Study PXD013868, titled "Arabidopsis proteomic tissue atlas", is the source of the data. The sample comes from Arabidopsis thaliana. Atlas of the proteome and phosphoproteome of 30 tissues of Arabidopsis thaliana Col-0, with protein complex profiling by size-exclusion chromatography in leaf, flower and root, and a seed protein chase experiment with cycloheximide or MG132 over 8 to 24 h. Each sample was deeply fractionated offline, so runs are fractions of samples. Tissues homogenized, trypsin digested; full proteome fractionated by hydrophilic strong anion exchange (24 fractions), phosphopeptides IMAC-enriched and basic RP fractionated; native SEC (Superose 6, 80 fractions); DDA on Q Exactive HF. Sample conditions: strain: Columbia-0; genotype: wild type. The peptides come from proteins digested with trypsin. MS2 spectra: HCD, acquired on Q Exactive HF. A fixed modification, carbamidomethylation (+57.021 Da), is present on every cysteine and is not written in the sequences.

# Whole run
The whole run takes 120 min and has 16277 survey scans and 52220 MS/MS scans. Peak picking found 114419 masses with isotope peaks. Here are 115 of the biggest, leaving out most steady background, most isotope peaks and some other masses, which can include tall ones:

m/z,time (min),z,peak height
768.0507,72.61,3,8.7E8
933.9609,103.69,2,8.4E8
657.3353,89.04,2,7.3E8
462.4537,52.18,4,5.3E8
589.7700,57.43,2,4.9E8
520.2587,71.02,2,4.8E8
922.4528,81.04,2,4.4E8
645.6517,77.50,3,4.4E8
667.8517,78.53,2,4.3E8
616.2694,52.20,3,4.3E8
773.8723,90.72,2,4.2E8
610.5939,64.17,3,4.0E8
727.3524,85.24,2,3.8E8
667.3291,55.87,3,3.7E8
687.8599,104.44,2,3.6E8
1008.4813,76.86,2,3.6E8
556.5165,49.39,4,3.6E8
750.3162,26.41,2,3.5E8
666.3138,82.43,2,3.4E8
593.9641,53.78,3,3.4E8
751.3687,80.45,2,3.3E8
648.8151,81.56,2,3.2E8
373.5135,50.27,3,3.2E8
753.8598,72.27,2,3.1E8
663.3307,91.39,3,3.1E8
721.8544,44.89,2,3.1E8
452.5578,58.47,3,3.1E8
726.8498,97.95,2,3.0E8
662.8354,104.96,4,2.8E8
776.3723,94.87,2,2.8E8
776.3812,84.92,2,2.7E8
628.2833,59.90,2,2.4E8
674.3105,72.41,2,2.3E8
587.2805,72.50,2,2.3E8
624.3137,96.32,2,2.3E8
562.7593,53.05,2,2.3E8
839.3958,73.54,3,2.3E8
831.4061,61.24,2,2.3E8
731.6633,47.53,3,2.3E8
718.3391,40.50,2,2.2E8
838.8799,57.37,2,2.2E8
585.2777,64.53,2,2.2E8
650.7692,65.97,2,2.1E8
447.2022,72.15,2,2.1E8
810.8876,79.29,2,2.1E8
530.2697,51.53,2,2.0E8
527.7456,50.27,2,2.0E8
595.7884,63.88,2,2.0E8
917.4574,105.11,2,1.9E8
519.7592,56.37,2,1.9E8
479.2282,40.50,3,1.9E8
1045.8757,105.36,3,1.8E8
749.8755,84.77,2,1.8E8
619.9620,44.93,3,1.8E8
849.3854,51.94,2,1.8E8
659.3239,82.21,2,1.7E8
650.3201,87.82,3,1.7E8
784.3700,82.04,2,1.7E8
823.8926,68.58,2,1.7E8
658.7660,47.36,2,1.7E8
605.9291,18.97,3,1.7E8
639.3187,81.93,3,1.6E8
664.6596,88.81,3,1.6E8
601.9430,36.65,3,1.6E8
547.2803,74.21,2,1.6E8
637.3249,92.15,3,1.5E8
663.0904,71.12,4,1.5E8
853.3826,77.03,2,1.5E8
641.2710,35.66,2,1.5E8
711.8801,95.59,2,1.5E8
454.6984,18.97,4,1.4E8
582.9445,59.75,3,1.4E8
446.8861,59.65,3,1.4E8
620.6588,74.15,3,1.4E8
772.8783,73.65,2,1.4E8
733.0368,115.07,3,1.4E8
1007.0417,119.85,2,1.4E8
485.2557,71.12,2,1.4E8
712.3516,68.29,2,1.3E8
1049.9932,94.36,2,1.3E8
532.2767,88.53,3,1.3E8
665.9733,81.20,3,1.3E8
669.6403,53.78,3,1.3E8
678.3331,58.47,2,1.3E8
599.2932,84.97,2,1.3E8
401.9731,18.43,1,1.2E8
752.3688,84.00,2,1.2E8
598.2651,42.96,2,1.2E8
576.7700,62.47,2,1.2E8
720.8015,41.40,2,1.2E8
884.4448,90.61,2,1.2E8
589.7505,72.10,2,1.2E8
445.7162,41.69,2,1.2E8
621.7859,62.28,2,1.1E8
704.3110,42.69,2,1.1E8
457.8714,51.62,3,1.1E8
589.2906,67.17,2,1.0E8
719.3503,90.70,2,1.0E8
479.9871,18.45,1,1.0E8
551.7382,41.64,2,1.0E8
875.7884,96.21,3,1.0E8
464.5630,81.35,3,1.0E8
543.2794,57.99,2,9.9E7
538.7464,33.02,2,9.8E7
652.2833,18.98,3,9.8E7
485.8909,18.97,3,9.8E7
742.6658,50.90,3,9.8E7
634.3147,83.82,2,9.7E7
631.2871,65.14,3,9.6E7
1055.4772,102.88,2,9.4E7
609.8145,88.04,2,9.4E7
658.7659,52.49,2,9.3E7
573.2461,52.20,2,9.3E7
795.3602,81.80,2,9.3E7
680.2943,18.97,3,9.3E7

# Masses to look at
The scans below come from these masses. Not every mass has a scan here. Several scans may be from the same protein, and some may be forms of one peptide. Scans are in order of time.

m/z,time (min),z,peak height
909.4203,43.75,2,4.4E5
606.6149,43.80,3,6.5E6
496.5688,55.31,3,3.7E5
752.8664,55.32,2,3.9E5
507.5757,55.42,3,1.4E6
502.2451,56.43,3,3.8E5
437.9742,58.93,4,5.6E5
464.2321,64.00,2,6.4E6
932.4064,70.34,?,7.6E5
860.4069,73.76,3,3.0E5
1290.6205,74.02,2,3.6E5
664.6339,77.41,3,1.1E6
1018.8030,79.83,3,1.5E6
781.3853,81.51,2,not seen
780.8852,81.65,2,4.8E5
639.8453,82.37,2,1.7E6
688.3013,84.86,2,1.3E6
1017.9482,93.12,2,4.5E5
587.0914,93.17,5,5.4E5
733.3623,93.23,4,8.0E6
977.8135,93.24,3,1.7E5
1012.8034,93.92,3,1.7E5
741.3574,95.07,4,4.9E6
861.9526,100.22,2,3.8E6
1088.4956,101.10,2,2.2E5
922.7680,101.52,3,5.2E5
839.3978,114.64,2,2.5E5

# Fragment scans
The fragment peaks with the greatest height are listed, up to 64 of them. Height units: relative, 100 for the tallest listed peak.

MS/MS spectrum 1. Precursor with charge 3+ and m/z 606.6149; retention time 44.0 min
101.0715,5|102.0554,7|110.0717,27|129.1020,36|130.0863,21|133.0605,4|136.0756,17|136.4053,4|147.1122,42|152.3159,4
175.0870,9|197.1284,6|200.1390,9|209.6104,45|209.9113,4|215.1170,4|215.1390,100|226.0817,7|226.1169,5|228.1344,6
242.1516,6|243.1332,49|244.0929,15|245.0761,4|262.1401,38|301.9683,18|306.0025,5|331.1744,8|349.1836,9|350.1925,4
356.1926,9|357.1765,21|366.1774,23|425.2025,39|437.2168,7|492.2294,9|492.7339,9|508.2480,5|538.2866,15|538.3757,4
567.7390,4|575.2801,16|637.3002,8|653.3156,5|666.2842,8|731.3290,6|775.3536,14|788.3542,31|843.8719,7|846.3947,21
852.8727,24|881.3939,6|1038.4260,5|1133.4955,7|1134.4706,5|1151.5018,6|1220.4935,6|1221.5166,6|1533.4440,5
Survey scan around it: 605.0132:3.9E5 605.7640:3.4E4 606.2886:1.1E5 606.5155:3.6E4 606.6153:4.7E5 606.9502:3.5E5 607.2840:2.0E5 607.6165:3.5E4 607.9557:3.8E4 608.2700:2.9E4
Call: IENLQSHDNNDIYDK
Certainty: 99%
From: Importin subunit alpha-3 (IMPA3, O04294)
Peaks accounted for: 101.0715 imm Q, 102.0554 imm E, 110.0717 imm H, 129.1020 y1-H2O, 130.0863 y1-NH3, 136.0756 imm Y, 147.1122 y1, 200.1390 int(NL-CO), 215.1390 a2, 226.0817 int(EN-H2O), 228.1344 int(NL), 242.1516 int(LQ), 243.1332 b2, 244.0929 int(EN), 262.1401 y2, 356.1926 int(NLQ), 357.1765 b3, 425.2025 y3, 538.2866 y4, 653.3156 y5, 666.2842 y11-NH3 2+, 731.3290 y12 2+, 788.3542 y13 2+, 843.8719 y14-H2O 2+, 852.8727 y14 2+, 881.3939 y7, 1133.4955 y9, 1220.4935 y10

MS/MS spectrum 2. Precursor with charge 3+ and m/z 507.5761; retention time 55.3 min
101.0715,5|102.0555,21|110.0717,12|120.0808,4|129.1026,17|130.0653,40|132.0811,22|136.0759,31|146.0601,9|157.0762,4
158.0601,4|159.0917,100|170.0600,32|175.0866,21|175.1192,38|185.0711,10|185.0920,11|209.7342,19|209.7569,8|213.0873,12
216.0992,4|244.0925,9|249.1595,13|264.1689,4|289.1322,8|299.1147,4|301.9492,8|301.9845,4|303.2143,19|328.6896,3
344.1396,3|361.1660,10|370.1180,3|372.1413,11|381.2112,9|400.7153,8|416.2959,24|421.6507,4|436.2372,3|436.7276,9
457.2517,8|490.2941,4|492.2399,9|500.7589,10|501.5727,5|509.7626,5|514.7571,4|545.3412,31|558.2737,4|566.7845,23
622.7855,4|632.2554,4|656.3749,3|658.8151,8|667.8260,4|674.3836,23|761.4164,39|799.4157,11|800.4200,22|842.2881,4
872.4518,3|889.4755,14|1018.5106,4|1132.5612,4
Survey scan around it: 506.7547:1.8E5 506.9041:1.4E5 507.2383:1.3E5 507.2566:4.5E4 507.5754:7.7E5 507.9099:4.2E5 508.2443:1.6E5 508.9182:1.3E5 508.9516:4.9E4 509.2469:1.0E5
Call: WW(ox)NEQSEEIKR
Certainty: 85%
Competing matches: none of these, 15%
From: Probable alpha-mannosidase At5g13980 (At5g13980, Q8LPJ3)
Peaks accounted for: 101.0715 imm Q, 102.0555 imm E, 159.0917 imm W, 175.1192 y1, 216.0992 int(QS), 244.0925 int(NE), 264.1689 y4-H2O 2+, 303.2143 y2, 328.6896 y5-H2O 2+, 361.1660 a2, 381.2112 y6 2+, 416.2959 y3, 436.2372 y7-H2O 2+, 436.7276 y7-NH3 2+, 500.7589 y8-H2O 2+, 501.5727 prec-H2O 3+, 509.7626 y8 2+, 545.3412 y4, 558.2737 y9-NH3 2+, 566.7845 y9 2+, 656.3749 y5-H2O, 658.8151 y10-H2O 2+, 667.8260 y10 2+, 674.3836 y5, 761.4164 y6, 872.4518 y7-NH3, 889.4755 y7, 1018.5106 y8, 1132.5612 y9

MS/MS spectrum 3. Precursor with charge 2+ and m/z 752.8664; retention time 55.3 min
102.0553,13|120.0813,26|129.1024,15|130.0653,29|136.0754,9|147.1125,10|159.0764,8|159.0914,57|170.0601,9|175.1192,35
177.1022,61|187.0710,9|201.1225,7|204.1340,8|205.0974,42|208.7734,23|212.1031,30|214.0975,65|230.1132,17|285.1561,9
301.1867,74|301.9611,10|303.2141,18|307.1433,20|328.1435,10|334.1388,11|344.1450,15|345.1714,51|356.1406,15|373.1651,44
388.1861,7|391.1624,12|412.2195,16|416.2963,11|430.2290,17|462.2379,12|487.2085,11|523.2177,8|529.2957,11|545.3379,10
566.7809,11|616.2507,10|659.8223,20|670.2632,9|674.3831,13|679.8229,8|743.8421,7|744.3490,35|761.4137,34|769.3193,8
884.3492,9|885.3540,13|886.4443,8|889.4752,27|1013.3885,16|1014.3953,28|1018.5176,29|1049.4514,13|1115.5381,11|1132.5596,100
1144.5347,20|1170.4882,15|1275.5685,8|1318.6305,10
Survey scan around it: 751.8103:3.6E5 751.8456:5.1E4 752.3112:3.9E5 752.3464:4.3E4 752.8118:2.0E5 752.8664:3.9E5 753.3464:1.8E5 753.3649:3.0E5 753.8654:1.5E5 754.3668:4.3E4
Compared with scan 2, the neutral mass is about 15.99 Da lighter. The peaks in common include that scan's y3, y4, y5, y6, y7, y8, y9 and y9 2+. Shifted by that mass, divided by the ion's charge: that scan's y10 2+ to 659.8223.
Call: WWNEQSEEIKR
Certainty: 99%
From: Probable alpha-mannosidase At5g13980 (At5g13980, Q8LPJ3)
Peaks accounted for: 102.0553 imm E, 159.0914 imm W, 175.1192 y1, 303.2141 y2, 345.1714 a2, 373.1651 b2, 416.2963 y3, 487.2085 b3, 545.3379 y4, 566.7809 y9 2+, 616.2507 b4, 659.8223 y10 2+, 674.3831 y5, 744.3490 prec-NH3 2+, 761.4137 y6, 889.4752 y7, 1018.5176 y8, 1115.5381 y9-NH3, 1132.5596 y9, 1318.6305 y10
Looks chimeric with: GFEGVEDVM(ox)TDCK, charge 2, m/z 751.81; its peaks: 147.1125 y1, 205.0974 b2, 307.1433 y2, 334.1388 b3, 391.1624 b4, 523.2177 y4, 769.3193 y6, 884.3492 y7, 1013.3885 y8

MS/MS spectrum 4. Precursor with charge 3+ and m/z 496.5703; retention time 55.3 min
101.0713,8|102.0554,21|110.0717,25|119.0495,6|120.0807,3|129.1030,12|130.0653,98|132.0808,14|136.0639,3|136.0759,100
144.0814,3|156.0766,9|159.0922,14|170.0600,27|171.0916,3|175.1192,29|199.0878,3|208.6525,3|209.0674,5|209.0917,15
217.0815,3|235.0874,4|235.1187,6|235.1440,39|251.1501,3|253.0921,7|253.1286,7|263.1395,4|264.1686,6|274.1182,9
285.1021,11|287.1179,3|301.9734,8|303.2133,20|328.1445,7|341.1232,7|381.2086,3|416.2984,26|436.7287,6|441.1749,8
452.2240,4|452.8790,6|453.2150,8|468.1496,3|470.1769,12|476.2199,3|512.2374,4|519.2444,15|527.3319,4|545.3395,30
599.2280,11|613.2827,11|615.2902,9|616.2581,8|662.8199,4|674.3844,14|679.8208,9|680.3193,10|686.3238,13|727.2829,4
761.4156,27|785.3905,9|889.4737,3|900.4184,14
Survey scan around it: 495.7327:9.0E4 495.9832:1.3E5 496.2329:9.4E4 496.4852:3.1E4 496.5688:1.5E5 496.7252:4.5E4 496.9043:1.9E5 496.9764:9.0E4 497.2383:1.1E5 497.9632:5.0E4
Call: WWN(-nh3)EQSEEIKR
Certainty: 45%
Competing matches: WWNEQ(-nh3)SEEIKR, 30%; none of these, 25%
Localization is not certain.
From: Probable alpha-mannosidase At5g13980 (At5g13980, Q8LPJ3), if the peptide is right
Peaks accounted for (first sequence): 101.0713 imm Q, 102.0554 imm E, 159.0922 imm W, 175.1192 y1, 208.6525 y3 2+, 264.1686 y4-H2O 2+, 303.2133 y2, 381.2086 y6 2+, 416.2984 y3, 436.7287 y7-NH3 2+, 470.1769 b3, 527.3319 y4-H2O, 545.3395 y4, 599.2280 b4, 674.3844 y5, 727.2829 b5, 761.4156 y6, 889.4737 y7

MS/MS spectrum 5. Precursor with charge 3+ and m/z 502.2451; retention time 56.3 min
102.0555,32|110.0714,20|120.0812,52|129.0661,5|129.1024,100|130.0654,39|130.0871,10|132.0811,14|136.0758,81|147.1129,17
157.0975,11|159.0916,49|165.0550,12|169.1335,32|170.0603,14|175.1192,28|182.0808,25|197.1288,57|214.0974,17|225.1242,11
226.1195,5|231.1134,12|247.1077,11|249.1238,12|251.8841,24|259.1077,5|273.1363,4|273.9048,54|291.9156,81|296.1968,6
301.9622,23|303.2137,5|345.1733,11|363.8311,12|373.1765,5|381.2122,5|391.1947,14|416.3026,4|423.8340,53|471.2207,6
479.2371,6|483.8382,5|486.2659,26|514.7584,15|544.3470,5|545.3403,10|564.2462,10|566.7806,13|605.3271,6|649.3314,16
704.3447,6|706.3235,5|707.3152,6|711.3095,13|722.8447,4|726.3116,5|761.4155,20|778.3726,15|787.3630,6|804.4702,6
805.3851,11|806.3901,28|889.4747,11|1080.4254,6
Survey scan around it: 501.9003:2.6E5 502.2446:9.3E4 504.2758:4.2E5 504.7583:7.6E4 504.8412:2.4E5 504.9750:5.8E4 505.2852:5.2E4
Same neutral mass as scan 3, at another charge. Recurring here: scan 3's y1, y2, y3, y4, y6, y7 and y9 2+.
Call: WWNEQSEEIKR
Certainty: 90%
From: Probable alpha-mannosidase At5g13980 (At5g13980, Q8LPJ3)
Peaks accounted for: 102.0555 imm E, 159.0916 imm W, 175.1192 y1, 303.2137 y2, 345.1733 a2, 381.2122 y6 2+, 416.3026 y3, 545.3403 y4, 566.7806 y9 2+, 761.4155 y6, 889.4747 y7

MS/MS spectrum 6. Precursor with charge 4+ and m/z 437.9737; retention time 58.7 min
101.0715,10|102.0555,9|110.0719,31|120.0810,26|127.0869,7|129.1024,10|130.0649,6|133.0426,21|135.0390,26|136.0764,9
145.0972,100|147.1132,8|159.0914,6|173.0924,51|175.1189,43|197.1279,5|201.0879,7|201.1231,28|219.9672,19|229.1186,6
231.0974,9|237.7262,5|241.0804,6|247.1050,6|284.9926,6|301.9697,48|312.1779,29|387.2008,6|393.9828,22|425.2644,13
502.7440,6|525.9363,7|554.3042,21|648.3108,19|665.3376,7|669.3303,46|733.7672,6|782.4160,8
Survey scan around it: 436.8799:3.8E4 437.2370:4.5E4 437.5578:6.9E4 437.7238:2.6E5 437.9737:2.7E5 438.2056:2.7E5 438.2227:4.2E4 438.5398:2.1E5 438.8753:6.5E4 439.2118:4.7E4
Call: TAEELRHEIDELHR as its M+1 isotope
Certainty: 99%
From: Pinin/SDK/MemA protein domain-containing protein (At1g15200, A0A654E9Y9)
Peaks accounted for: 102.0555 imm E, 110.0719 imm H, 145.0972 a2, 173.0924 b2, 175.1189 y1, 201.0879 int(AE), 201.1231 int(ID-CO), 229.1186 int(ID), 312.1779 y2, 425.2644 y3, 525.9363 y12 3+, 554.3042 y4, 669.3303 y5, 782.4160 y6

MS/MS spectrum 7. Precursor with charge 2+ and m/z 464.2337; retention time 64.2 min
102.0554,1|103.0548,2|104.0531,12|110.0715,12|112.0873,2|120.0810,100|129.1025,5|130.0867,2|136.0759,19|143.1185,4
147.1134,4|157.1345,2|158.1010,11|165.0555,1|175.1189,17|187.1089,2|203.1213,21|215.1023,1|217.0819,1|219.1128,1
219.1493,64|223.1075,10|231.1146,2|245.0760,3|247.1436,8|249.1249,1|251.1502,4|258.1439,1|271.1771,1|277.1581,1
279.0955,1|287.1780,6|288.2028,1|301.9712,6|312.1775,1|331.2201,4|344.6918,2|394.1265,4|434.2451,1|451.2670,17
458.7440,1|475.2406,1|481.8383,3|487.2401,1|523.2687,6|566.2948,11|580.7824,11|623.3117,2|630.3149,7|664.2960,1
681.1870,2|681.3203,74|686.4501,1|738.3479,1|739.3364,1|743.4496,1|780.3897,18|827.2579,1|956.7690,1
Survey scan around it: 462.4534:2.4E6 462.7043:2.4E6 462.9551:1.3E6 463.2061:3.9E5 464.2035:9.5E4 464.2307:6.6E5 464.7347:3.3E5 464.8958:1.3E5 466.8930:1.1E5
Call: FVDDYLR
Certainty: 99%
From: Protein ABC transporter 1, mitochondrial (ABC1, Q9SBB2)
Peaks accounted for: 112.0873 imm R-NH3, 120.0810 imm F, 136.0759 imm Y, 175.1189 y1, 187.1089 int(VD-CO), 215.1023 int(VD), 219.1493 a2, 247.1436 b2, 271.1771 y2-NH3, 279.0955 int(DY), 288.2028 y2, 394.1265 int(DDY), 451.2670 y3, 566.2948 y4, 664.2960 y5-NH3, 681.3203 y5, 780.3897 y6

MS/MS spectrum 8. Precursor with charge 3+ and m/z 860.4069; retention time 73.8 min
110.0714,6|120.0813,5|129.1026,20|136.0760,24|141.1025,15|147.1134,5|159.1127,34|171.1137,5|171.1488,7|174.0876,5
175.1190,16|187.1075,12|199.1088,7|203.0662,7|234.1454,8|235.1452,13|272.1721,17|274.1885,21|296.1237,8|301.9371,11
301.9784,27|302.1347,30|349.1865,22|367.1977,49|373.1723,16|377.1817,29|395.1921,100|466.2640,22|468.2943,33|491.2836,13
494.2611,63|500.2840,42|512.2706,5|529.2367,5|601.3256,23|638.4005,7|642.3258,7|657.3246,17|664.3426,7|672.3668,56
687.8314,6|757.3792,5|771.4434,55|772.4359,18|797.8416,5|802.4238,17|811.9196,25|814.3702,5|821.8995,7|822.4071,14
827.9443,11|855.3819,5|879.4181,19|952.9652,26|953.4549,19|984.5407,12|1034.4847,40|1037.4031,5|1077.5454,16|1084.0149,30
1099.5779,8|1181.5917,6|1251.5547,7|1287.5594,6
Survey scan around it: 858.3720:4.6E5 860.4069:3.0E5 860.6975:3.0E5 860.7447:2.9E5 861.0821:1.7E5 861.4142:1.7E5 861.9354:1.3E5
Call: EPSVVYFDEGDNKDNVVATPEVR
Certainty: 90%
From: Protein ABC transporter 1, mitochondrial (ABC1, Q9SBB2)
Peaks accounted for: 120.0813 imm F, 136.0760 imm Y, 159.1127 int(SV-CO), 171.1137 int(VA), 175.1190 y1, 187.1075 int(SV), 199.1088 a2, 274.1885 y2, 296.1237 b3-H2O, 395.1921 b4-H2O, 494.2611 b5-H2O, 500.2840 y4, 512.2706 b5, 601.3256 y5, 657.3246 b6-H2O, 672.3668 y6, 757.3792 y14 2+, 771.4434 y7, 821.8995 y15 2+, 822.4071 b7, 855.3819 b15 2+, 879.4181 y16 2+, 952.9652 y17 2+, 984.5407 y9, 1034.4847 y18 2+, 1084.0149 y19 2+, 1099.5779 y10

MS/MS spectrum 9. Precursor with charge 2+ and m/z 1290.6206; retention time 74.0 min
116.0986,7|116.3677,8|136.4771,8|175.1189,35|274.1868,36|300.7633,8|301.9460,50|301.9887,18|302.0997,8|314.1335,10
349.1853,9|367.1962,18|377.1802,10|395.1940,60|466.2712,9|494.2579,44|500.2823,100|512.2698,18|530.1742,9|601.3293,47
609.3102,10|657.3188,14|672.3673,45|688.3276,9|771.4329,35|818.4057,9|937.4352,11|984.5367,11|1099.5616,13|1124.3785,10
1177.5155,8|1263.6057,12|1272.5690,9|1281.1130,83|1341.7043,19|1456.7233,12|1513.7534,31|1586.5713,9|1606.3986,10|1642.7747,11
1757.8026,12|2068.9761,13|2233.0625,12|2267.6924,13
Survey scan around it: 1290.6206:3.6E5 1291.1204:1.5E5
Call: EPSVVYFDEGDNKDNVVATPEVR as its M+1 isotope
Certainty: 99%
From: Protein ABC transporter 1, mitochondrial (ABC1, Q9SBB2)
Peaks accounted for: 175.1189 y1, 274.1868 y2, 302.0997 int(DEG), 314.1335 b3, 395.1940 b4-H2O, 494.2579 b5-H2O, 500.2823 y4, 512.2698 b5, 601.3293 y5, 657.3188 b6-H2O, 672.3673 y6, 771.4329 y7, 937.4352 b8, 984.5367 y9, 1099.5616 y10, 1281.1130 prec-H2O 2+, 1341.7043 y12, 1456.7233 y13, 1513.7534 y14, 1642.7747 y15, 1757.8026 y16

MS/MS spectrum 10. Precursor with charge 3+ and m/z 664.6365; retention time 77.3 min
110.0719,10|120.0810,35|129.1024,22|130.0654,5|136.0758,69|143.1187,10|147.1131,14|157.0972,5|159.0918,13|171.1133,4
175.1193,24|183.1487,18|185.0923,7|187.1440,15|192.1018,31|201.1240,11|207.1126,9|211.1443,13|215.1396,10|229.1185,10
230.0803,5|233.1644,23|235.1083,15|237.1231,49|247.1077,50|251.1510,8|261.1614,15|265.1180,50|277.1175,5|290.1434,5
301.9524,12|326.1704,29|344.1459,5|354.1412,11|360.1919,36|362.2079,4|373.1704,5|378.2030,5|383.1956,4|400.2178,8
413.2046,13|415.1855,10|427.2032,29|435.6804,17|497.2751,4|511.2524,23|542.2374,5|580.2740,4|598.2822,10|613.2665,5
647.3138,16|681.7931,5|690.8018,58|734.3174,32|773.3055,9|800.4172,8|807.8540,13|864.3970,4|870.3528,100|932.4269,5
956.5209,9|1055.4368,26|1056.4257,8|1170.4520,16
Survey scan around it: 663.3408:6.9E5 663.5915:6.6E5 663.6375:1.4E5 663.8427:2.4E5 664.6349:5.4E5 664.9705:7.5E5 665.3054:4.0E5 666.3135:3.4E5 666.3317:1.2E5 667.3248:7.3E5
Call: YTIFSPLDGQPCADHDR
Certainty: 99%
From: Leucine--tRNA ligase, cytoplasmic (At1g09620, F4I116)
Peaks accounted for: 110.0719 imm H, 120.0810 imm F, 136.0758 imm Y, 157.0972 int(SP-CO), 175.1193 y1, 183.1487 int(PL-CO), 185.0923 int(SP), 187.1440 int(TI-CO), 201.1240 int(LD-CO), 207.1126 int(FS-CO), 211.1443 int(PL), 215.1396 int(TI), 229.1185 int(LD), 233.1644 int(IF-CO), 235.1083 int(FS), 237.1231 a2, 247.1077 b2-H2O, 261.1614 int(IF), 265.1180 b2, 290.1434 y2, 326.1704 int(PLD), 360.1919 b3-H2O, 362.2079 int(TIF), 378.2030 b3, 383.1956 int(PLDG), 413.2046 int(SPLD), 427.2032 y3, 435.6804 y7 2+, 511.2524 int(PLDGQ), 542.2374 y4, 613.2665 y5, 681.7931 y12-H2O 2+, 690.8018 y12 2+, 734.3174 y13 2+, 773.3055 y6, 807.8540 y14 2+, 864.3970 y15 2+, 870.3528 y7, 1055.4368 y9, 1170.4520 y10

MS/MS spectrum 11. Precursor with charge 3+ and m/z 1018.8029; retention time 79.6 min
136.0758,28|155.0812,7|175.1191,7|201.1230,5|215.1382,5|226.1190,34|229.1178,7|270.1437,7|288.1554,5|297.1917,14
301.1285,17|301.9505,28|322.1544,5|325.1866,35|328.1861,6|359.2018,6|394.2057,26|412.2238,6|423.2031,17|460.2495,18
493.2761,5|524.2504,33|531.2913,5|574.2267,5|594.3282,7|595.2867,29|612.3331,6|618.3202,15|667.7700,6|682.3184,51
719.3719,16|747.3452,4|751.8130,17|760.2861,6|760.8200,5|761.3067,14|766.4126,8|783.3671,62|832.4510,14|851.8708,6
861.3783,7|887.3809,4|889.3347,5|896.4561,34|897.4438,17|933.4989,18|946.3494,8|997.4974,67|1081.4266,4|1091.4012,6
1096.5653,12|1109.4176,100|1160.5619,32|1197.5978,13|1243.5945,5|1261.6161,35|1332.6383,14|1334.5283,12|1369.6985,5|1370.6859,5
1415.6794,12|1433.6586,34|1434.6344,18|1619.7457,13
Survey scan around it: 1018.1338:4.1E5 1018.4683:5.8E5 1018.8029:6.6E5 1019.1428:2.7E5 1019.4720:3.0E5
Call: YHSADGEEGYPGAVSVTATYTLTSATTM(ox)R as its M+2 isotope
Certainty: 99%
From: Aldose 1-epimerase (At3g17940, A0A384KAZ8)
Peaks accounted for: 136.0758 imm Y, 155.0812 int(PG), 175.1191 y1, 201.1230 int(VT), 215.1382 int(TL), 226.1190 int(PGA), 270.1437 int(SVT-H2O), 288.1554 int(SVT), 301.1285 b2, 322.1544 y2, 325.1866 int(PGAV), 359.2018 y3-CH4SO, 423.2031 y3, 460.2495 y4-CH4SO, 524.2504 y4, 531.2913 y5-CH4SO, 574.2267 b5, 595.2867 y5, 618.3202 y6-CH4SO, 667.7700 b13 2+, 682.3184 y6, 719.3719 y7-CH4SO, 751.8130 b15-H2O 2+, 760.2861 b7, 760.8200 b15 2+, 783.3671 y7, 832.4510 y8-CH4SO, 851.8708 b17-H2O 2+, 887.3809 b18-H2O 2+, 889.3347 b8, 896.4561 y8, 933.4989 y9-CH4SO, 946.3494 b9, 997.4974 y9, 1081.4266 a10, 1091.4012 b10-H2O, 1096.5653 y10-CH4SO, 1109.4176 b10, 1160.5619 y10, 1243.5945 y11-H2O, 1261.6161 y11, 1332.6383 y12, 1334.5283 b13, 1369.6985 y13-CH4SO, 1415.6794 y13-H2O

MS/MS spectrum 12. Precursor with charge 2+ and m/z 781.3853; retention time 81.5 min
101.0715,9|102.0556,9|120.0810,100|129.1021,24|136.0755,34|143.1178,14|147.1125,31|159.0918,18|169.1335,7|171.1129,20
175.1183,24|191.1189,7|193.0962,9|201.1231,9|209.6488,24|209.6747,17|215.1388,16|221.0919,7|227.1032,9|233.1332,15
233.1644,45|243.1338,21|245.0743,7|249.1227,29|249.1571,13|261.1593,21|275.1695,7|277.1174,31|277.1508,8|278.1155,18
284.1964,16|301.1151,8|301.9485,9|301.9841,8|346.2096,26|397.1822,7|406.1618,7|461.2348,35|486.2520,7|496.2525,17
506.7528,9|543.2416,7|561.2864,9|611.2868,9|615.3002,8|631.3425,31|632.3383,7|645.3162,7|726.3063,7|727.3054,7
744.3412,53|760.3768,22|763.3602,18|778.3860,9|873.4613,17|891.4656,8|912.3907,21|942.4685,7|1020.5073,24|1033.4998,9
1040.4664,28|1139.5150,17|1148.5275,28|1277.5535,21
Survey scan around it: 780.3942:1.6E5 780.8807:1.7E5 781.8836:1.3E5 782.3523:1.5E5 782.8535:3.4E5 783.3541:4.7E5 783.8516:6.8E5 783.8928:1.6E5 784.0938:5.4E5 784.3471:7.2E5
Call: LGLEDCLEGIDAQK as its M+1 isotope
Certainty: 99%
From: Squalene epoxidase 5 (SQE5, O65404)
Peaks accounted for: 101.0715 imm Q, 102.0556 imm E, 129.1021 y1-H2O, 143.1178 a2, 147.1125 y1, 171.1129 b2, 275.1695 y2, 284.1964 b3, 346.2096 y3, 461.2348 y4, 631.3425 y6, 760.3768 y7, 873.4613 y8, 1033.4998 y9, 1148.5275 y10, 1277.5535 y11

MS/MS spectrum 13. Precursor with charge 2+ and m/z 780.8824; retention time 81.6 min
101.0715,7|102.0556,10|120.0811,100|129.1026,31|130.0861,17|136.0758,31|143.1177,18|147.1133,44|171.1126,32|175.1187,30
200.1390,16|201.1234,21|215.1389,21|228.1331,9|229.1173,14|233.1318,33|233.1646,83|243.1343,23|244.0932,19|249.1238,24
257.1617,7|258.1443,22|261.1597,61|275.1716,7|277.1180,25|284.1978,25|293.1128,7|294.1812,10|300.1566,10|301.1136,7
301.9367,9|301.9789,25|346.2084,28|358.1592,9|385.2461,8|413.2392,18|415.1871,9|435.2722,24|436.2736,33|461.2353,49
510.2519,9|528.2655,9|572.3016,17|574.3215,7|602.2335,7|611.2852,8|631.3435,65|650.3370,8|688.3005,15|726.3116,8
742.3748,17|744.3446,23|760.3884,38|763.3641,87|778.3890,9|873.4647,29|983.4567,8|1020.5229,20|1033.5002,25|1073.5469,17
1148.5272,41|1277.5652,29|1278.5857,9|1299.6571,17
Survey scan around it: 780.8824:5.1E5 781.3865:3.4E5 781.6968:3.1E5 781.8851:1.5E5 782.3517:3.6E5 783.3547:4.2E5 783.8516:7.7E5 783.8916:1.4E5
Call: LGLEDCLEGIDAQK
Certainty: 99%
From: Squalene epoxidase 5 (SQE5, O65404)
Peaks accounted for: 101.0715 imm Q, 102.0556 imm E, 129.1026 y1-H2O, 130.0861 y1-NH3, 143.1177 a2, 147.1133 y1, 171.1126 b2, 257.1617 y2-H2O, 258.1443 y2-NH3, 275.1716 y2, 284.1978 b3, 300.1566 int(GLE), 346.2084 y3, 358.1592 int(LED), 385.2461 a4, 413.2392 b4, 461.2353 y4, 510.2519 b5-H2O, 528.2655 b5, 574.3215 y5, 631.3435 y6, 688.3005 b6, 742.3748 y7-H2O, 760.3884 y7, 873.4647 y8, 1033.5002 y9, 1148.5272 y10, 1277.5652 y11

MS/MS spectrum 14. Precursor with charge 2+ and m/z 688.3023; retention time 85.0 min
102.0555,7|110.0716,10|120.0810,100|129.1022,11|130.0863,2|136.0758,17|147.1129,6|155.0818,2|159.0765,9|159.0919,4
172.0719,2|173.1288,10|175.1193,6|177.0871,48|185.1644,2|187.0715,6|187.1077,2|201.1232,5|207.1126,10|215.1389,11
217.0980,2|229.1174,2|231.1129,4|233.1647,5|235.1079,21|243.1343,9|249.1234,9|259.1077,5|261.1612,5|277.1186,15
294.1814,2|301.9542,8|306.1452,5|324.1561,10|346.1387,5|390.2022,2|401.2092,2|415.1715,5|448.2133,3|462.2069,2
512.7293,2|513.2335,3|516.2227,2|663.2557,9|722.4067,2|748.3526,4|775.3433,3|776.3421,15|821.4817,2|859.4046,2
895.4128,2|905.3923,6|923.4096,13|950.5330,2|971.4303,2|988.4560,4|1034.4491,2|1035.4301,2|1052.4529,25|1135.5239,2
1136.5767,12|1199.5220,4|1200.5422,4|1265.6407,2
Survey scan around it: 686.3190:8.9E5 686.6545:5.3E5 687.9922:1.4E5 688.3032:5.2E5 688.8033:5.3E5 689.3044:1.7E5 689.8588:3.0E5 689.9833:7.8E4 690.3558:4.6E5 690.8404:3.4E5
Call: YNHTM(ox)LFEFSA
Certainty: 99%
From: Aldose 1-epimerase (At3g17940, A0A384KAZ8)
Peaks accounted for: 102.0555 imm E, 110.0716 imm H, 120.0810 imm F, 136.0758 imm Y, 159.0765 y2-H2O, 177.0871 y2, 207.1126 int(FS-CO), 217.0980 int(FS-H2O), 233.1647 int(LF-CO), 235.1079 int(FS), 249.1234 int(FE-CO), 259.1077 int(FE-H2O), 261.1612 int(LF), 277.1186 int(FE), 306.1452 y3-H2O, 324.1561 y3, 390.2022 int(LFE), 415.1715 b3, 462.2069 b7 2+, 516.2227 b4, 663.2557 b5, 776.3421 b6, 895.4128 a7, 905.3923 b7-H2O, 923.4096 b7, 988.4560 b8-CH4SO, 1034.4491 b8-H2O, 1035.4301 b8-NH3, 1052.4529 b8, 1135.5239 b9-CH4SO, 1199.5220 b9

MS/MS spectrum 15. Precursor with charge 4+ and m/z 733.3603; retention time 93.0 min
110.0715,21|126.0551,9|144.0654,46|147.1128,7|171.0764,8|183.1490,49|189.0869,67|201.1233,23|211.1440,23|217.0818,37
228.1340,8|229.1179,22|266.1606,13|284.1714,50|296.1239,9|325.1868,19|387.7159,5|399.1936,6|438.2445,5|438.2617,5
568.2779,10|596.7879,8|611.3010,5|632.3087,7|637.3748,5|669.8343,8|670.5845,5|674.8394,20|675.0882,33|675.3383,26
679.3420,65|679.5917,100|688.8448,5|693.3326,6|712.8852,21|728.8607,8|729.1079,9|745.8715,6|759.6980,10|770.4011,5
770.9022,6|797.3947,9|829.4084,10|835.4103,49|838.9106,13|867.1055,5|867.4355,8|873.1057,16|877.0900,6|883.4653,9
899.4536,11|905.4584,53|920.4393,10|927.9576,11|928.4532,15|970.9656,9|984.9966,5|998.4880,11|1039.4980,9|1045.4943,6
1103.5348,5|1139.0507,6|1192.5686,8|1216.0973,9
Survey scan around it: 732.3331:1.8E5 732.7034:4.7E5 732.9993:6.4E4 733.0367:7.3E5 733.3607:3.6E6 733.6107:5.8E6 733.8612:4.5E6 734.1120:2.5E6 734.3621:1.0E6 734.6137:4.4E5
Call: DTPINLAQHTYWNLAGHDSGNILDHK
Certainty: 99%
From: Aldose 1-epimerase (At3g17940, A0A384KAZ8)
Peaks accounted for: 110.0715 imm H, 147.1128 y1, 183.1490 int(PI-CO), 189.0869 a2, 201.1233 int(LD-CO), 211.1440 int(PI), 217.0818 b2, 228.1340 int(IN), 229.1179 int(LD), 266.1606 y2-H2O, 284.1714 y2, 296.1239 b3-H2O, 325.1868 int(PIN), 399.1936 y3, 568.2779 y10 2+, 596.7879 y11 2+, 632.3087 y12 2+, 679.3420 y24 4+, 679.5917 y24 4+ iso1, 688.8448 y13 2+, 693.3326 y18 3+, 728.8607 prec-H2O 4+, 729.1079 prec-NH3 4+, 745.8715 y14 2+, 759.6980 y20 3+, 797.3947 y21 3+, 835.4103 y22 3+, 838.9106 y15 2+, 873.1057 y23 3+, 883.4653 y8, 905.4584 y24 3+, 920.4393 y16 2+, 970.9656 y17 2+, 998.4880 y9, 1039.4980 y18 2+, 1103.5348 y19 2+, 1139.0507 y20 2+, 1192.5686 y11

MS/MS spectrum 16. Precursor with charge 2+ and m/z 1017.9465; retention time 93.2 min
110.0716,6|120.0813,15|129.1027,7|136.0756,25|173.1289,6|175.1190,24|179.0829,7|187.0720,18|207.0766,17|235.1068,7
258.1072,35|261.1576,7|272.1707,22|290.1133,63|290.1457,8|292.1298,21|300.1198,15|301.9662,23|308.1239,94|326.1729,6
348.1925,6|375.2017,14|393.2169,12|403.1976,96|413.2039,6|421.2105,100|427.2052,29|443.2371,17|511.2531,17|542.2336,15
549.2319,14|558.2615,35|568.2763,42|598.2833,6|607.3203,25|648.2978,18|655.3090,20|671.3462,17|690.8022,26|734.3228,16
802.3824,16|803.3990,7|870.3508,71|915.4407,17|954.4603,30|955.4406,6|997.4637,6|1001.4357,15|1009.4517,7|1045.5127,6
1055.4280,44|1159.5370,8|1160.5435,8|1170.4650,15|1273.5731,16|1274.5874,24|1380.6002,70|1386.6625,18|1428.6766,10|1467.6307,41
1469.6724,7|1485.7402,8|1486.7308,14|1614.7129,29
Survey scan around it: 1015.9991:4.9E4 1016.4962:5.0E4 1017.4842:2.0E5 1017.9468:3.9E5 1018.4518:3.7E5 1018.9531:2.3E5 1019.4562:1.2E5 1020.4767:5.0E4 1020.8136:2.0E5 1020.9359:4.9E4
Compared with scan 10, this peptide measures about 42.99 Da heavier. Shared peaks include scan 10's y2, y3, y4, y7, y9, y10, y12 2+ and y13 2+.
Call: (carb)-YTIFSPLDGQPCADHDR
Certainty: 90%
From: Leucine--tRNA ligase, cytoplasmic (At1g09620, F4I116)
Peaks accounted for: 110.0716 imm H, 120.0813 imm F, 136.0756 imm Y, 175.1190 y1, 179.0829 a1, 187.0720 int(AD), 207.0766 b1, 235.1068 int(FS), 261.1576 int(IF), 290.1133 b2-H2O, 290.1457 y2, 308.1239 b2, 326.1729 int(PLD), 348.1925 int(IFS), 393.2169 a3, 403.1976 b3-H2O, 413.2039 int(SPLD), 421.2105 b3, 427.2052 y3, 511.2531 int(PLDGQ), 542.2336 y4, 568.2763 b4, 655.3090 b5, 690.8022 y12 2+, 734.3228 y13 2+, 870.3508 y7, 1009.4517 prec-NH3 2+, 1055.4280 y9, 1170.4650 y10, 1380.6002 y12, 1467.6307 y13, 1614.7129 y14

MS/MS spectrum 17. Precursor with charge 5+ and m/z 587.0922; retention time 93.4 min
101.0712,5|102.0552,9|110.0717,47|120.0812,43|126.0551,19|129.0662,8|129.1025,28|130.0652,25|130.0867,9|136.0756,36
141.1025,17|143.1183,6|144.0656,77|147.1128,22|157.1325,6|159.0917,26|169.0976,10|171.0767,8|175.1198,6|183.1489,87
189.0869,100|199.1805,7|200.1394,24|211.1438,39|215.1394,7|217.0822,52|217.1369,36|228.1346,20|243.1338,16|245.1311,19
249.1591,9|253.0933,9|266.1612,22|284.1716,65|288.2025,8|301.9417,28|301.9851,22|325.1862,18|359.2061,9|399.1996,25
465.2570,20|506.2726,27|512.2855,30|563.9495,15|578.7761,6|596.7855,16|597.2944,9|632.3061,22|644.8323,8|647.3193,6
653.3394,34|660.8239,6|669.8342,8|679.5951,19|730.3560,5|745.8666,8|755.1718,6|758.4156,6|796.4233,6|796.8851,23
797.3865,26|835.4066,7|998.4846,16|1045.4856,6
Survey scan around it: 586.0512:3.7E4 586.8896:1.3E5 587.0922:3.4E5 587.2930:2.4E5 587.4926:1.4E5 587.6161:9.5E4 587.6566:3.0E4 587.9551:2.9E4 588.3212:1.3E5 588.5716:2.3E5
Call: DTPINLAQHTYWNLAGHDSGNILDHK as its M+1 isotope
Certainty: 85%
Competing matches: none of these, 15%
From: Aldose 1-epimerase (At3g17940, A0A384KAZ8)
Peaks accounted for: 101.0712 imm Q, 110.0717 imm H, 129.1025 y1-H2O, 130.0867 y1-NH3, 136.0756 imm Y, 147.1128 y1, 159.0917 imm W, 189.0869 a2, 217.0822 b2, 266.1612 y2-H2O, 284.1716 y2, 325.1862 int(PIN), 399.1996 y3, 512.2855 y4, 596.7855 y11 2+, 632.3061 y12 2+, 745.8666 y14 2+, 796.4233 y7, 797.3865 y21 3+, 835.4066 y22 3+, 998.4846 y9

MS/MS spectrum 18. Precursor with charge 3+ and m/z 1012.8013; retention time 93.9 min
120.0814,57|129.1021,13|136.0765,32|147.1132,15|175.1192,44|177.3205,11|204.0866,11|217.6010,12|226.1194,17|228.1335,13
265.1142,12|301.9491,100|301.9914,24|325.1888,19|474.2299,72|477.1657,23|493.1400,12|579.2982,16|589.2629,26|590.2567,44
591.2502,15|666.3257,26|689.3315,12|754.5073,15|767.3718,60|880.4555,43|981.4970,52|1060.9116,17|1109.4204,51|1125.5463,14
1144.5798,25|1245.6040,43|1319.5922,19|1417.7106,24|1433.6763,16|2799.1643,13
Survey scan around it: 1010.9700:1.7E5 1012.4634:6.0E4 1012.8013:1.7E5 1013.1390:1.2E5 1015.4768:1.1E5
Call: YHSADGEEGYPGAVSVTATYTLTSATTMR
Certainty: 90%
From: Aldose 1-epimerase (At3g17940, A0A384KAZ8)
Peaks accounted for: 136.0765 imm Y, 175.1192 y1, 226.1194 int(PGA), 228.1335 int(GAV), 325.1888 int(PGAV), 579.2982 y5, 666.3257 y6, 767.3718 y7, 880.4555 y8, 981.4970 y9, 1109.4204 b10, 1144.5798 y10, 1245.6040 y11, 1417.7106 y13

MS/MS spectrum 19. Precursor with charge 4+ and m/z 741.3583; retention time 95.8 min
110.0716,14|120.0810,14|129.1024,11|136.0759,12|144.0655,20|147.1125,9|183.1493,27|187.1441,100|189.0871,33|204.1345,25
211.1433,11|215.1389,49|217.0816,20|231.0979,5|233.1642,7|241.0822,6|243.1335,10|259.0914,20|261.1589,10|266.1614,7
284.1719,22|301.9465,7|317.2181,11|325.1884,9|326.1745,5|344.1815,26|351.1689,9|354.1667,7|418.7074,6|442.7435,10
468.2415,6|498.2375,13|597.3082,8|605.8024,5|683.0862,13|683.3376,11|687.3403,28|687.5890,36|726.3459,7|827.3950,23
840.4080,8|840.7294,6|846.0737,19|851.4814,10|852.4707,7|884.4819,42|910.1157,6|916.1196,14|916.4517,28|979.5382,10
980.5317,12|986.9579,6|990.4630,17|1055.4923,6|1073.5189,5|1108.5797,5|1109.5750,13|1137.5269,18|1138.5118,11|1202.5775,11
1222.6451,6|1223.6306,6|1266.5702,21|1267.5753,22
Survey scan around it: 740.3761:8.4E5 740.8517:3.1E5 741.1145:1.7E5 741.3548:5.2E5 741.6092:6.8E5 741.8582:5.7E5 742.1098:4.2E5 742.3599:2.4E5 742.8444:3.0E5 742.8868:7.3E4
Call: DTPINLAQHTYW(diox)NLAGHDSGNILDHK
Certainty: 30%
Competing matches: none of these, 70%
From: Aldose 1-epimerase (At3g17940, A0A384KAZ8), if the peptide is right
Peaks accounted for: 110.0716 imm H, 129.1024 y1-H2O, 136.0759 imm Y, 147.1125 y1, 189.0871 a2, 217.0816 b2, 266.1614 y2-H2O, 284.1719 y2, 687.3403 y24 4+, 687.5890 y24 4+ iso1, 846.0737 y22 3+, 916.1196 y24 3+, 916.4517 y24 3+ iso1, 986.9579 y17 2+, 1055.4923 y18 2+, 1202.5775 y21-H2O 2+

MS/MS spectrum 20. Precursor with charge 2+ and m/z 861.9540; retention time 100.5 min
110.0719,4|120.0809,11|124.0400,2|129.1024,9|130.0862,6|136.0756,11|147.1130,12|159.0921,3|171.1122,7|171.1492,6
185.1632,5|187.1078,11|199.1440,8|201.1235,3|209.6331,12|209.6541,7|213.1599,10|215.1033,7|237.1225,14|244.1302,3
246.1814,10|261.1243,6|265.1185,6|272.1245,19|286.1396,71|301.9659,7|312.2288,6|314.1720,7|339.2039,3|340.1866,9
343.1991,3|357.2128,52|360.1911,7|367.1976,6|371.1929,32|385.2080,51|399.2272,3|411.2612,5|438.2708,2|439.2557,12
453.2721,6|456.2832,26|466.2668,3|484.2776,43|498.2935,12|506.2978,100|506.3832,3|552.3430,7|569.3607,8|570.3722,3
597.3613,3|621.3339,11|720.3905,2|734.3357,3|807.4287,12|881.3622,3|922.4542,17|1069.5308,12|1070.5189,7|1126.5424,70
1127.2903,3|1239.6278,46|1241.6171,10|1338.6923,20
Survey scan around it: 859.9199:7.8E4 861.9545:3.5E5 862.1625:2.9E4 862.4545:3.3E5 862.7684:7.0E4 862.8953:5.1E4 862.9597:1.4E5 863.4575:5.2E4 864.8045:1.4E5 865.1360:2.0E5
Call: LGDVVLGFDSVDPYVK
Certainty: 99%
From: Aldose 1-epimerase (At3g17940, A0A384KAZ8)
Peaks accounted for: 120.0809 imm F, 129.1024 y1-H2O, 130.0862 y1-NH3, 136.0756 imm Y, 147.1130 y1, 171.1122 b2, 171.1492 int(VV-CO), 185.1632 int(VL-CO), 187.1078 int(SV), 199.1440 int(VV), 213.1599 int(VL), 215.1033 int(DV), 246.1814 y2, 261.1243 int(PY), 272.1245 int(GDV), 286.1396 b3, 312.2288 int(VVL), 314.1720 int(DVV), 357.2128 a4, 360.1911 int(PYV), 367.1976 b4-H2O, 371.1929 int(GDVV), 385.2080 b4, 456.2832 a5, 466.2668 b5-H2O, 484.2776 b5, 506.2978 y4, 597.3613 b6, 720.3905 y6, 807.4287 y7, 922.4542 y8, 1069.5308 y9, 1126.5424 y10, 1239.6278 y11, 1338.6923 y12

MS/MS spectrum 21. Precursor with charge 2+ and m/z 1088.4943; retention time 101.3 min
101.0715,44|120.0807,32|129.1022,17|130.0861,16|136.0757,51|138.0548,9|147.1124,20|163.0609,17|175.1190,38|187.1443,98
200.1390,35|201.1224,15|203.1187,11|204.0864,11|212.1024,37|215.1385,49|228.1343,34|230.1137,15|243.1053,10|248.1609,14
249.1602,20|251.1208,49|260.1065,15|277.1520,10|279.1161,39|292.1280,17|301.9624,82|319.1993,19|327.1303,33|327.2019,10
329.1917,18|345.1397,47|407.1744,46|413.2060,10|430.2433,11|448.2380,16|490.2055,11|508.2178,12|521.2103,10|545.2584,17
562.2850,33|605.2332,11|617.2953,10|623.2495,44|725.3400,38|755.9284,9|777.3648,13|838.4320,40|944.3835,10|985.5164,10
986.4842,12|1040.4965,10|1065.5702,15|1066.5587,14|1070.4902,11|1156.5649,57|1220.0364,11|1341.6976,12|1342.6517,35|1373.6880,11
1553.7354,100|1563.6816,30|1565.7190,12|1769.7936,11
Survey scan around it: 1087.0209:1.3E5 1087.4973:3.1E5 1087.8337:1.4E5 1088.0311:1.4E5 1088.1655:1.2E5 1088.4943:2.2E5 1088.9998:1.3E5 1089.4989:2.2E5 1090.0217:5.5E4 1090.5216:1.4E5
Call: FMQTDPNWGNFLYNEATK
Certainty: 99%
From: Protein ABC transporter 1, mitochondrial (ABC1, Q9SBB2)
Peaks accounted for: 101.0715 imm Q, 120.0807 imm F, 129.1022 y1-H2O, 130.0861 y1-NH3, 136.0757 imm Y, 147.1124 y1, 212.1024 int(PN), 230.1137 int(QT), 248.1609 y2, 249.1602 int(LY-CO), 251.1208 a2, 260.1065 int(MQ), 277.1520 int(LY), 279.1161 b2, 319.1993 y3, 327.1303 int(DPN), 345.1397 int(QTD), 407.1744 b3, 448.2380 y4, 490.2055 b4-H2O, 508.2178 b4, 545.2584 y5-NH3, 562.2850 y5, 605.2332 b5-H2O, 623.2495 b5, 725.3400 y6, 777.3648 y13 2+, 838.4320 y7, 985.5164 y8, 1156.5649 y10, 1342.6517 y11, 1553.7354 y13, 1769.7936 y15

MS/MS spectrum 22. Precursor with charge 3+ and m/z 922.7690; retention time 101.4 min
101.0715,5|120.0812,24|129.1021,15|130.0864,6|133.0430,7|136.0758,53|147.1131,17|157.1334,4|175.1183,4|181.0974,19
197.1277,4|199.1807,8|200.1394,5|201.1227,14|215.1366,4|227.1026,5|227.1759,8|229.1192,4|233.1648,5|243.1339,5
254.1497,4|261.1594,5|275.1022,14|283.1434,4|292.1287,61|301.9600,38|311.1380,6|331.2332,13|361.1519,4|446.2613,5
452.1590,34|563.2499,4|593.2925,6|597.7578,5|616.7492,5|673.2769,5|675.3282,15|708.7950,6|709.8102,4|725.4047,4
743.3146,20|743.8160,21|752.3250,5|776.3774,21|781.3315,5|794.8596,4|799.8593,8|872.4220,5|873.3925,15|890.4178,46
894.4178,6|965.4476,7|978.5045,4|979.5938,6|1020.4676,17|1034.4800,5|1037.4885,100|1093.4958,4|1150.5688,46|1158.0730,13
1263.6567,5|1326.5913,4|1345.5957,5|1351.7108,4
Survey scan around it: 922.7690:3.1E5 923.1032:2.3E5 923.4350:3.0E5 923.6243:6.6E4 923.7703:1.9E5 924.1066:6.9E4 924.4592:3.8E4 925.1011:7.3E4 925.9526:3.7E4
Call: YQCPPGHYNDLASLIFNTNDDAIK
Certainty: 99%
From: Putative chloride channel-like protein CLC-g (CLC-G, P60300)
Peaks accounted for: 101.0715 imm Q, 120.0812 imm F, 129.1021 y1-H2O, 130.0864 y1-NH3, 133.0430 imm C(cam), 136.0758 imm Y, 147.1131 y1, 199.1807 int(LI-CO), 201.1227 int(SL), 227.1759 int(LI), 229.1192 int(DL), 233.1648 int(IF-CO), 261.1594 int(IF), 275.1022 b2-NH3, 292.1287 b2, 331.2332 y3, 446.2613 y4, 452.1590 b3, 616.7492 b10 2+, 673.2769 b11 2+, 675.3282 y6, 708.7950 b12 2+, 743.3146 b13-H2O 2+, 743.8160 b13-NH3 2+, 752.3250 b13 2+, 776.3774 y7, 799.8593 b14-H2O 2+, 872.4220 y8-H2O, 873.3925 y8-NH3, 890.4178 y8, 1020.4676 y9-NH3, 1037.4885 y9, 1150.5688 y10, 1158.0730 y21 2+, 1263.6567 y11

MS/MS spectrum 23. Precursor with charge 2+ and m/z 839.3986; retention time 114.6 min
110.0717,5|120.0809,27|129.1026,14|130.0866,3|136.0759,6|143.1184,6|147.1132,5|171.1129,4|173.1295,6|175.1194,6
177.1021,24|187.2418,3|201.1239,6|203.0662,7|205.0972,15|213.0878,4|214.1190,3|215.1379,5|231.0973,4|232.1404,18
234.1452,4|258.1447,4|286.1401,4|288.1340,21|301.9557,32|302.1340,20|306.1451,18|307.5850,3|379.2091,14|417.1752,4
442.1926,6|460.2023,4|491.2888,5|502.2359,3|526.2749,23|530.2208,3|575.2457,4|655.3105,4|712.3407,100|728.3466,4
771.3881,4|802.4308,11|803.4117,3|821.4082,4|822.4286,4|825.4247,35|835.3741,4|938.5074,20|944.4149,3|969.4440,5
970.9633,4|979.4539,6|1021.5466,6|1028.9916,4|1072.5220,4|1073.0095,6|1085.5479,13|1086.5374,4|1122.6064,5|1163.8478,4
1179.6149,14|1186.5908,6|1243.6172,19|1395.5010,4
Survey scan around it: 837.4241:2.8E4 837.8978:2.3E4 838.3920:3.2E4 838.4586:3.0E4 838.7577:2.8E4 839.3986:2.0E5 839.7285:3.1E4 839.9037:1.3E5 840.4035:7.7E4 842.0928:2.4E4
Call: GFTEGTM(ox)LIGEFFGR
Certainty: 99%
From: Leucine--tRNA ligase, cytoplasmic (At1g09620, F4I116)
Peaks accounted for: 120.0809 imm F, 143.1184 int(IG-CO), 171.1129 int(IG), 175.1194 y1, 177.1021 a2, 205.0972 b2, 213.0878 int(TE-H2O), 231.0973 int(TE), 232.1404 y2, 288.1340 b3-H2O, 306.1451 b3, 379.2091 y3, 417.1752 b4-H2O, 526.2749 y4, 575.2457 b6-H2O, 712.3407 y6, 728.3466 y13-H2O 2+, 825.4247 y7, 938.5074 y8, 1021.5466 y9-CH4SO, 1085.5479 y9, 1179.6149 y11-CH4SO, 1186.5908 y10, 1243.6172 y11

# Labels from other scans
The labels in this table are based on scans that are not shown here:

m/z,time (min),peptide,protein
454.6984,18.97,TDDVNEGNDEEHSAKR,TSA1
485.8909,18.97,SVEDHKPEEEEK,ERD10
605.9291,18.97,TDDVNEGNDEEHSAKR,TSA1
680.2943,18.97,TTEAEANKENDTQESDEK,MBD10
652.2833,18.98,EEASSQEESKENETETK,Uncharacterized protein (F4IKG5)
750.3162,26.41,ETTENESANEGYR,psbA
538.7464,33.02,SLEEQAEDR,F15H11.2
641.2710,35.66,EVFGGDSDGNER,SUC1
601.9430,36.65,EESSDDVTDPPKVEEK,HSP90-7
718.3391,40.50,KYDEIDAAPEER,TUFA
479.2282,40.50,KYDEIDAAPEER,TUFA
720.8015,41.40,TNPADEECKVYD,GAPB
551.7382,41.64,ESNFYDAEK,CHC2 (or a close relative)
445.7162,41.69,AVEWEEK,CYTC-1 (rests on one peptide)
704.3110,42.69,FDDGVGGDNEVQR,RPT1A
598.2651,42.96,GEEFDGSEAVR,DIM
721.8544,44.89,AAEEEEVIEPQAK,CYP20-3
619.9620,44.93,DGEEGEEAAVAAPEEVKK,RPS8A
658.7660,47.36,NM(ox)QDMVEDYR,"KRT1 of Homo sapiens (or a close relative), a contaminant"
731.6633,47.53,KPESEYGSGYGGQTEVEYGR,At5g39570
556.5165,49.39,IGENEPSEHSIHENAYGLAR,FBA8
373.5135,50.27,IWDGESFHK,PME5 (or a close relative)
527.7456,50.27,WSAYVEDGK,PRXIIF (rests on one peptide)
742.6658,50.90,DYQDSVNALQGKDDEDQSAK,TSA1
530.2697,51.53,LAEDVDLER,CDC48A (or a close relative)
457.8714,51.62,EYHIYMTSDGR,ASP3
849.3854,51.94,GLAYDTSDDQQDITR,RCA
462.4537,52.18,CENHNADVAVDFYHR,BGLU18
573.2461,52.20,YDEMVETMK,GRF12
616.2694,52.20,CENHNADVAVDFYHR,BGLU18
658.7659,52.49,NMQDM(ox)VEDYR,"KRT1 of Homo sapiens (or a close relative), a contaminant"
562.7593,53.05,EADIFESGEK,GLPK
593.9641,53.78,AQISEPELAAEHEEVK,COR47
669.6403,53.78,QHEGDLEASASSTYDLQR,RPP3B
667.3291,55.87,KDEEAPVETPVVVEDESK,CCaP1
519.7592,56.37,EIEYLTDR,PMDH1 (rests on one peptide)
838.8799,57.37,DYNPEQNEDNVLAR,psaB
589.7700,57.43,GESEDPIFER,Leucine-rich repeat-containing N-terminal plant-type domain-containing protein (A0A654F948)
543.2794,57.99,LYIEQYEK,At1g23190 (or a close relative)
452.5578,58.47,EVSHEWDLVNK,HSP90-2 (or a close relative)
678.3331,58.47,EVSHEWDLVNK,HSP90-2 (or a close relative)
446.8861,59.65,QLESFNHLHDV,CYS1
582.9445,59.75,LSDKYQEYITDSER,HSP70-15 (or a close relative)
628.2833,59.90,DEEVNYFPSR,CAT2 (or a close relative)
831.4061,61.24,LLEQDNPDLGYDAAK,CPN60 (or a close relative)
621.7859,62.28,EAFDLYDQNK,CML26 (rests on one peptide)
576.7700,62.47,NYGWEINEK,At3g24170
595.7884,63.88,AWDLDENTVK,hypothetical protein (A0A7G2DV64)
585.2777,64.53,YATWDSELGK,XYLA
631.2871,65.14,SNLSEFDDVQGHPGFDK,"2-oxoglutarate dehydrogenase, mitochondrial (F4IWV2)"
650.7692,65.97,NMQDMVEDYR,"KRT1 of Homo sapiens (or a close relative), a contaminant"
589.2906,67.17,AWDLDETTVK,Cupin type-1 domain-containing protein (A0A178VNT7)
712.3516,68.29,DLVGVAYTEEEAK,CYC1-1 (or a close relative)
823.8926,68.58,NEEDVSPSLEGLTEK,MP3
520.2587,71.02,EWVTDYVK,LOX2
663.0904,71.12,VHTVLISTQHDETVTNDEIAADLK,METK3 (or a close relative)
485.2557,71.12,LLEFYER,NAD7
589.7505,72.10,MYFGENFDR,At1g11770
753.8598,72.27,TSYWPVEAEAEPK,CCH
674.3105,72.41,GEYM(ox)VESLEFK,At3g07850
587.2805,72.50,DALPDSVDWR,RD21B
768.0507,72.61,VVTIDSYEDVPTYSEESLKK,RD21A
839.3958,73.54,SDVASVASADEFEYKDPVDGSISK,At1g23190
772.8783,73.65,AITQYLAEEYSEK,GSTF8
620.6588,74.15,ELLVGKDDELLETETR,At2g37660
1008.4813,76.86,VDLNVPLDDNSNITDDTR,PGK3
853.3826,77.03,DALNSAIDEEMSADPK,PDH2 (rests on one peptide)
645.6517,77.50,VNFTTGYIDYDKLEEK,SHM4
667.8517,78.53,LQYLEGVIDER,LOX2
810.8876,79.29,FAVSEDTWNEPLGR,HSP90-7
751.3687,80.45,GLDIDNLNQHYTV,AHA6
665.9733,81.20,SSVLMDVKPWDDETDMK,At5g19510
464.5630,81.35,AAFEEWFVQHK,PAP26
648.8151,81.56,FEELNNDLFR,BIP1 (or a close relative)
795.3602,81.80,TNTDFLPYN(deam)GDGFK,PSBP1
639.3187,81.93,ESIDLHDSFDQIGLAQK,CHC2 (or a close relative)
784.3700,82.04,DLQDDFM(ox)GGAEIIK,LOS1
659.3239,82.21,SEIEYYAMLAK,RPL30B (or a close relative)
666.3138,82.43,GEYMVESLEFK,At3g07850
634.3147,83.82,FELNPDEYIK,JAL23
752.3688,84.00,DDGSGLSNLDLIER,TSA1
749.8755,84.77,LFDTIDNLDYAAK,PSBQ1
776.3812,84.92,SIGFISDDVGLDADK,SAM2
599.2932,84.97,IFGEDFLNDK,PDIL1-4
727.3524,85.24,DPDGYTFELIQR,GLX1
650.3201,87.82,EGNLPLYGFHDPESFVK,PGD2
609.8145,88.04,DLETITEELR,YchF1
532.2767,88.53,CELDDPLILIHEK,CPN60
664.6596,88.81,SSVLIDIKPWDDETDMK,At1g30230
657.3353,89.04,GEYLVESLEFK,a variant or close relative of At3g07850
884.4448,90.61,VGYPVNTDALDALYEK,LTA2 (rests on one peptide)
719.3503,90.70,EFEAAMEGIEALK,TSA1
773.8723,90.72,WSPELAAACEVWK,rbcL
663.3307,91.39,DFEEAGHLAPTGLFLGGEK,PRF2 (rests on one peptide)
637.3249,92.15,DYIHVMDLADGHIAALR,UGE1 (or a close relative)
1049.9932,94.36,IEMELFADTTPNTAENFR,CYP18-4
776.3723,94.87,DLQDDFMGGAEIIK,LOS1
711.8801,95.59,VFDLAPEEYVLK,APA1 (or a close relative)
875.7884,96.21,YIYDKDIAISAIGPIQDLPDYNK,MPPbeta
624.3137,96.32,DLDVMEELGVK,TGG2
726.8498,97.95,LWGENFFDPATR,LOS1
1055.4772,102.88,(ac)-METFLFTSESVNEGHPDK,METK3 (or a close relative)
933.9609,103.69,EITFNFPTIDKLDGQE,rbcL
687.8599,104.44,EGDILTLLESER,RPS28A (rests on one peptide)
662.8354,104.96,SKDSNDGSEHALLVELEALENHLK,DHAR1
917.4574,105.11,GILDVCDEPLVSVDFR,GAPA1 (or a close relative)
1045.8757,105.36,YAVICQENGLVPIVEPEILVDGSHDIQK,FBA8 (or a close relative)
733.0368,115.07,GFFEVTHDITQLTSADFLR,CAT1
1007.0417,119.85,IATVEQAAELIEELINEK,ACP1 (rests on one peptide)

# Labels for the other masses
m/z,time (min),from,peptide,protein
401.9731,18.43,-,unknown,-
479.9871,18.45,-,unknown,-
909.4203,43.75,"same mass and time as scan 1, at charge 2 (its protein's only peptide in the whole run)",IENLQSHDNNDIYDK,IMPA3 (rests on one peptide)
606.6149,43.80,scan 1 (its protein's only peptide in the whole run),IENLQSHDNNDIYDK,IMPA3 (rests on one peptide)
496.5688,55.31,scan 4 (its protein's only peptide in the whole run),WWN(-nh3)EQSEEIKR (only a guess),"At5g13980, if the peptide is right (rests on one peptide)"
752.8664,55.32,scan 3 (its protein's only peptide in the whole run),WWNEQSEEIKR,At5g13980 (rests on one peptide)
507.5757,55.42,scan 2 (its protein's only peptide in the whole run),WW(ox)NEQSEEIKR,At5g13980 (rests on one peptide)
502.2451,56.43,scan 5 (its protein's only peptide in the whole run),WWNEQSEEIKR,At5g13980 (rests on one peptide)
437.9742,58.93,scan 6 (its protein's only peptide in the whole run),TAEELRHEIDELHR as its M+1 isotope,Pinin/SDK/MemA protein domain-containing protein (A0A654E9Y9) (rests on one peptide)
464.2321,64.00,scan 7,FVDDYLR,ABC1
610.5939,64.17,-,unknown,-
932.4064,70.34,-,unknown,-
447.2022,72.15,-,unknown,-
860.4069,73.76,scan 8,EPSVVYFDEGDNKDNVVATPEVR,ABC1
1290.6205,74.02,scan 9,EPSVVYFDEGDNKDNVVATPEVR as its M+1 isotope,ABC1
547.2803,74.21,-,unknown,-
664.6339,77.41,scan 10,YTIFSPLDGQPCADHDR,At1g09620
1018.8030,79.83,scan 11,YHSADGEEGYPGAVSVTATYTLTSATTM(ox)R as its M+2 isotope,Aldose 1-epimerase (A0A384KAZ8)
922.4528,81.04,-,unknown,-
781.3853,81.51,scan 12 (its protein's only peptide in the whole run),LGLEDCLEGIDAQK as its M+1 isotope,SQE5 (rests on one peptide)
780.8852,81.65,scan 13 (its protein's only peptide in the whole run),LGLEDCLEGIDAQK,SQE5 (rests on one peptide)
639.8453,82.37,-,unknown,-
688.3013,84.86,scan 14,YNHTM(ox)LFEFSA,Aldose 1-epimerase (A0A384KAZ8)
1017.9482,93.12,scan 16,(carb)-YTIFSPLDGQPCADHDR,At1g09620
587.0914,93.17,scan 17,DTPINLAQHTYWNLAGHDSGNILDHK as its M+1 isotope,Aldose 1-epimerase (A0A384KAZ8)
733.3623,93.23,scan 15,DTPINLAQHTYWNLAGHDSGNILDHK,Aldose 1-epimerase (A0A384KAZ8)
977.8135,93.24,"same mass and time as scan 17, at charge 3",DTPINLAQHTYWNLAGHDSGNILDHK as its M+1 isotope,Aldose 1-epimerase (A0A384KAZ8)
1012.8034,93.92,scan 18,YHSADGEEGYPGAVSVTATYTLTSATTMR,Aldose 1-epimerase (A0A384KAZ8)
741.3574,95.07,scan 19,DTPINLAQHTYW(diox)NLAGHDSGNILDHK (only a guess),"Aldose 1-epimerase (A0A384KAZ8), if the peptide is right"
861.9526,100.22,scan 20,LGDVVLGFDSVDPYVK,Aldose 1-epimerase (A0A384KAZ8)
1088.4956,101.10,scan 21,FMQTDPNWGNFLYNEATK,ABC1
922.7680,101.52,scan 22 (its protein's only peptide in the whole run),YQCPPGHYNDLASLIFNTNDDAIK,CLC-G (rests on one peptide)
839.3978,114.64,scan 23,GFTEGTM(ox)LIGEFFGR,At1g09620

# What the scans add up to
- Scans 7, 8, 9 and 21: 3 peptides of Protein ABC transporter 1, mitochondrial (ABC1, Q9SBB2). These scans cover residues 73-95, 449-466 and 483-489 of its 623 residues.
- Scans 10, 16 and 23: 2 peptides of Leucine--tRNA ligase, cytoplasmic (At1g09620, F4I116). These scans cover residues 241-257 and 474-488 of its 1091 residues.
- Scans 11, 14, 15, 17, 18 and 20: 4 peptides of Aldose 1-epimerase (At3g17940, A0A384KAZ8). These scans cover residues 42-57, 127-155, 166-191 and 331-341 of its 341 residues. Scan 19 may belong here too.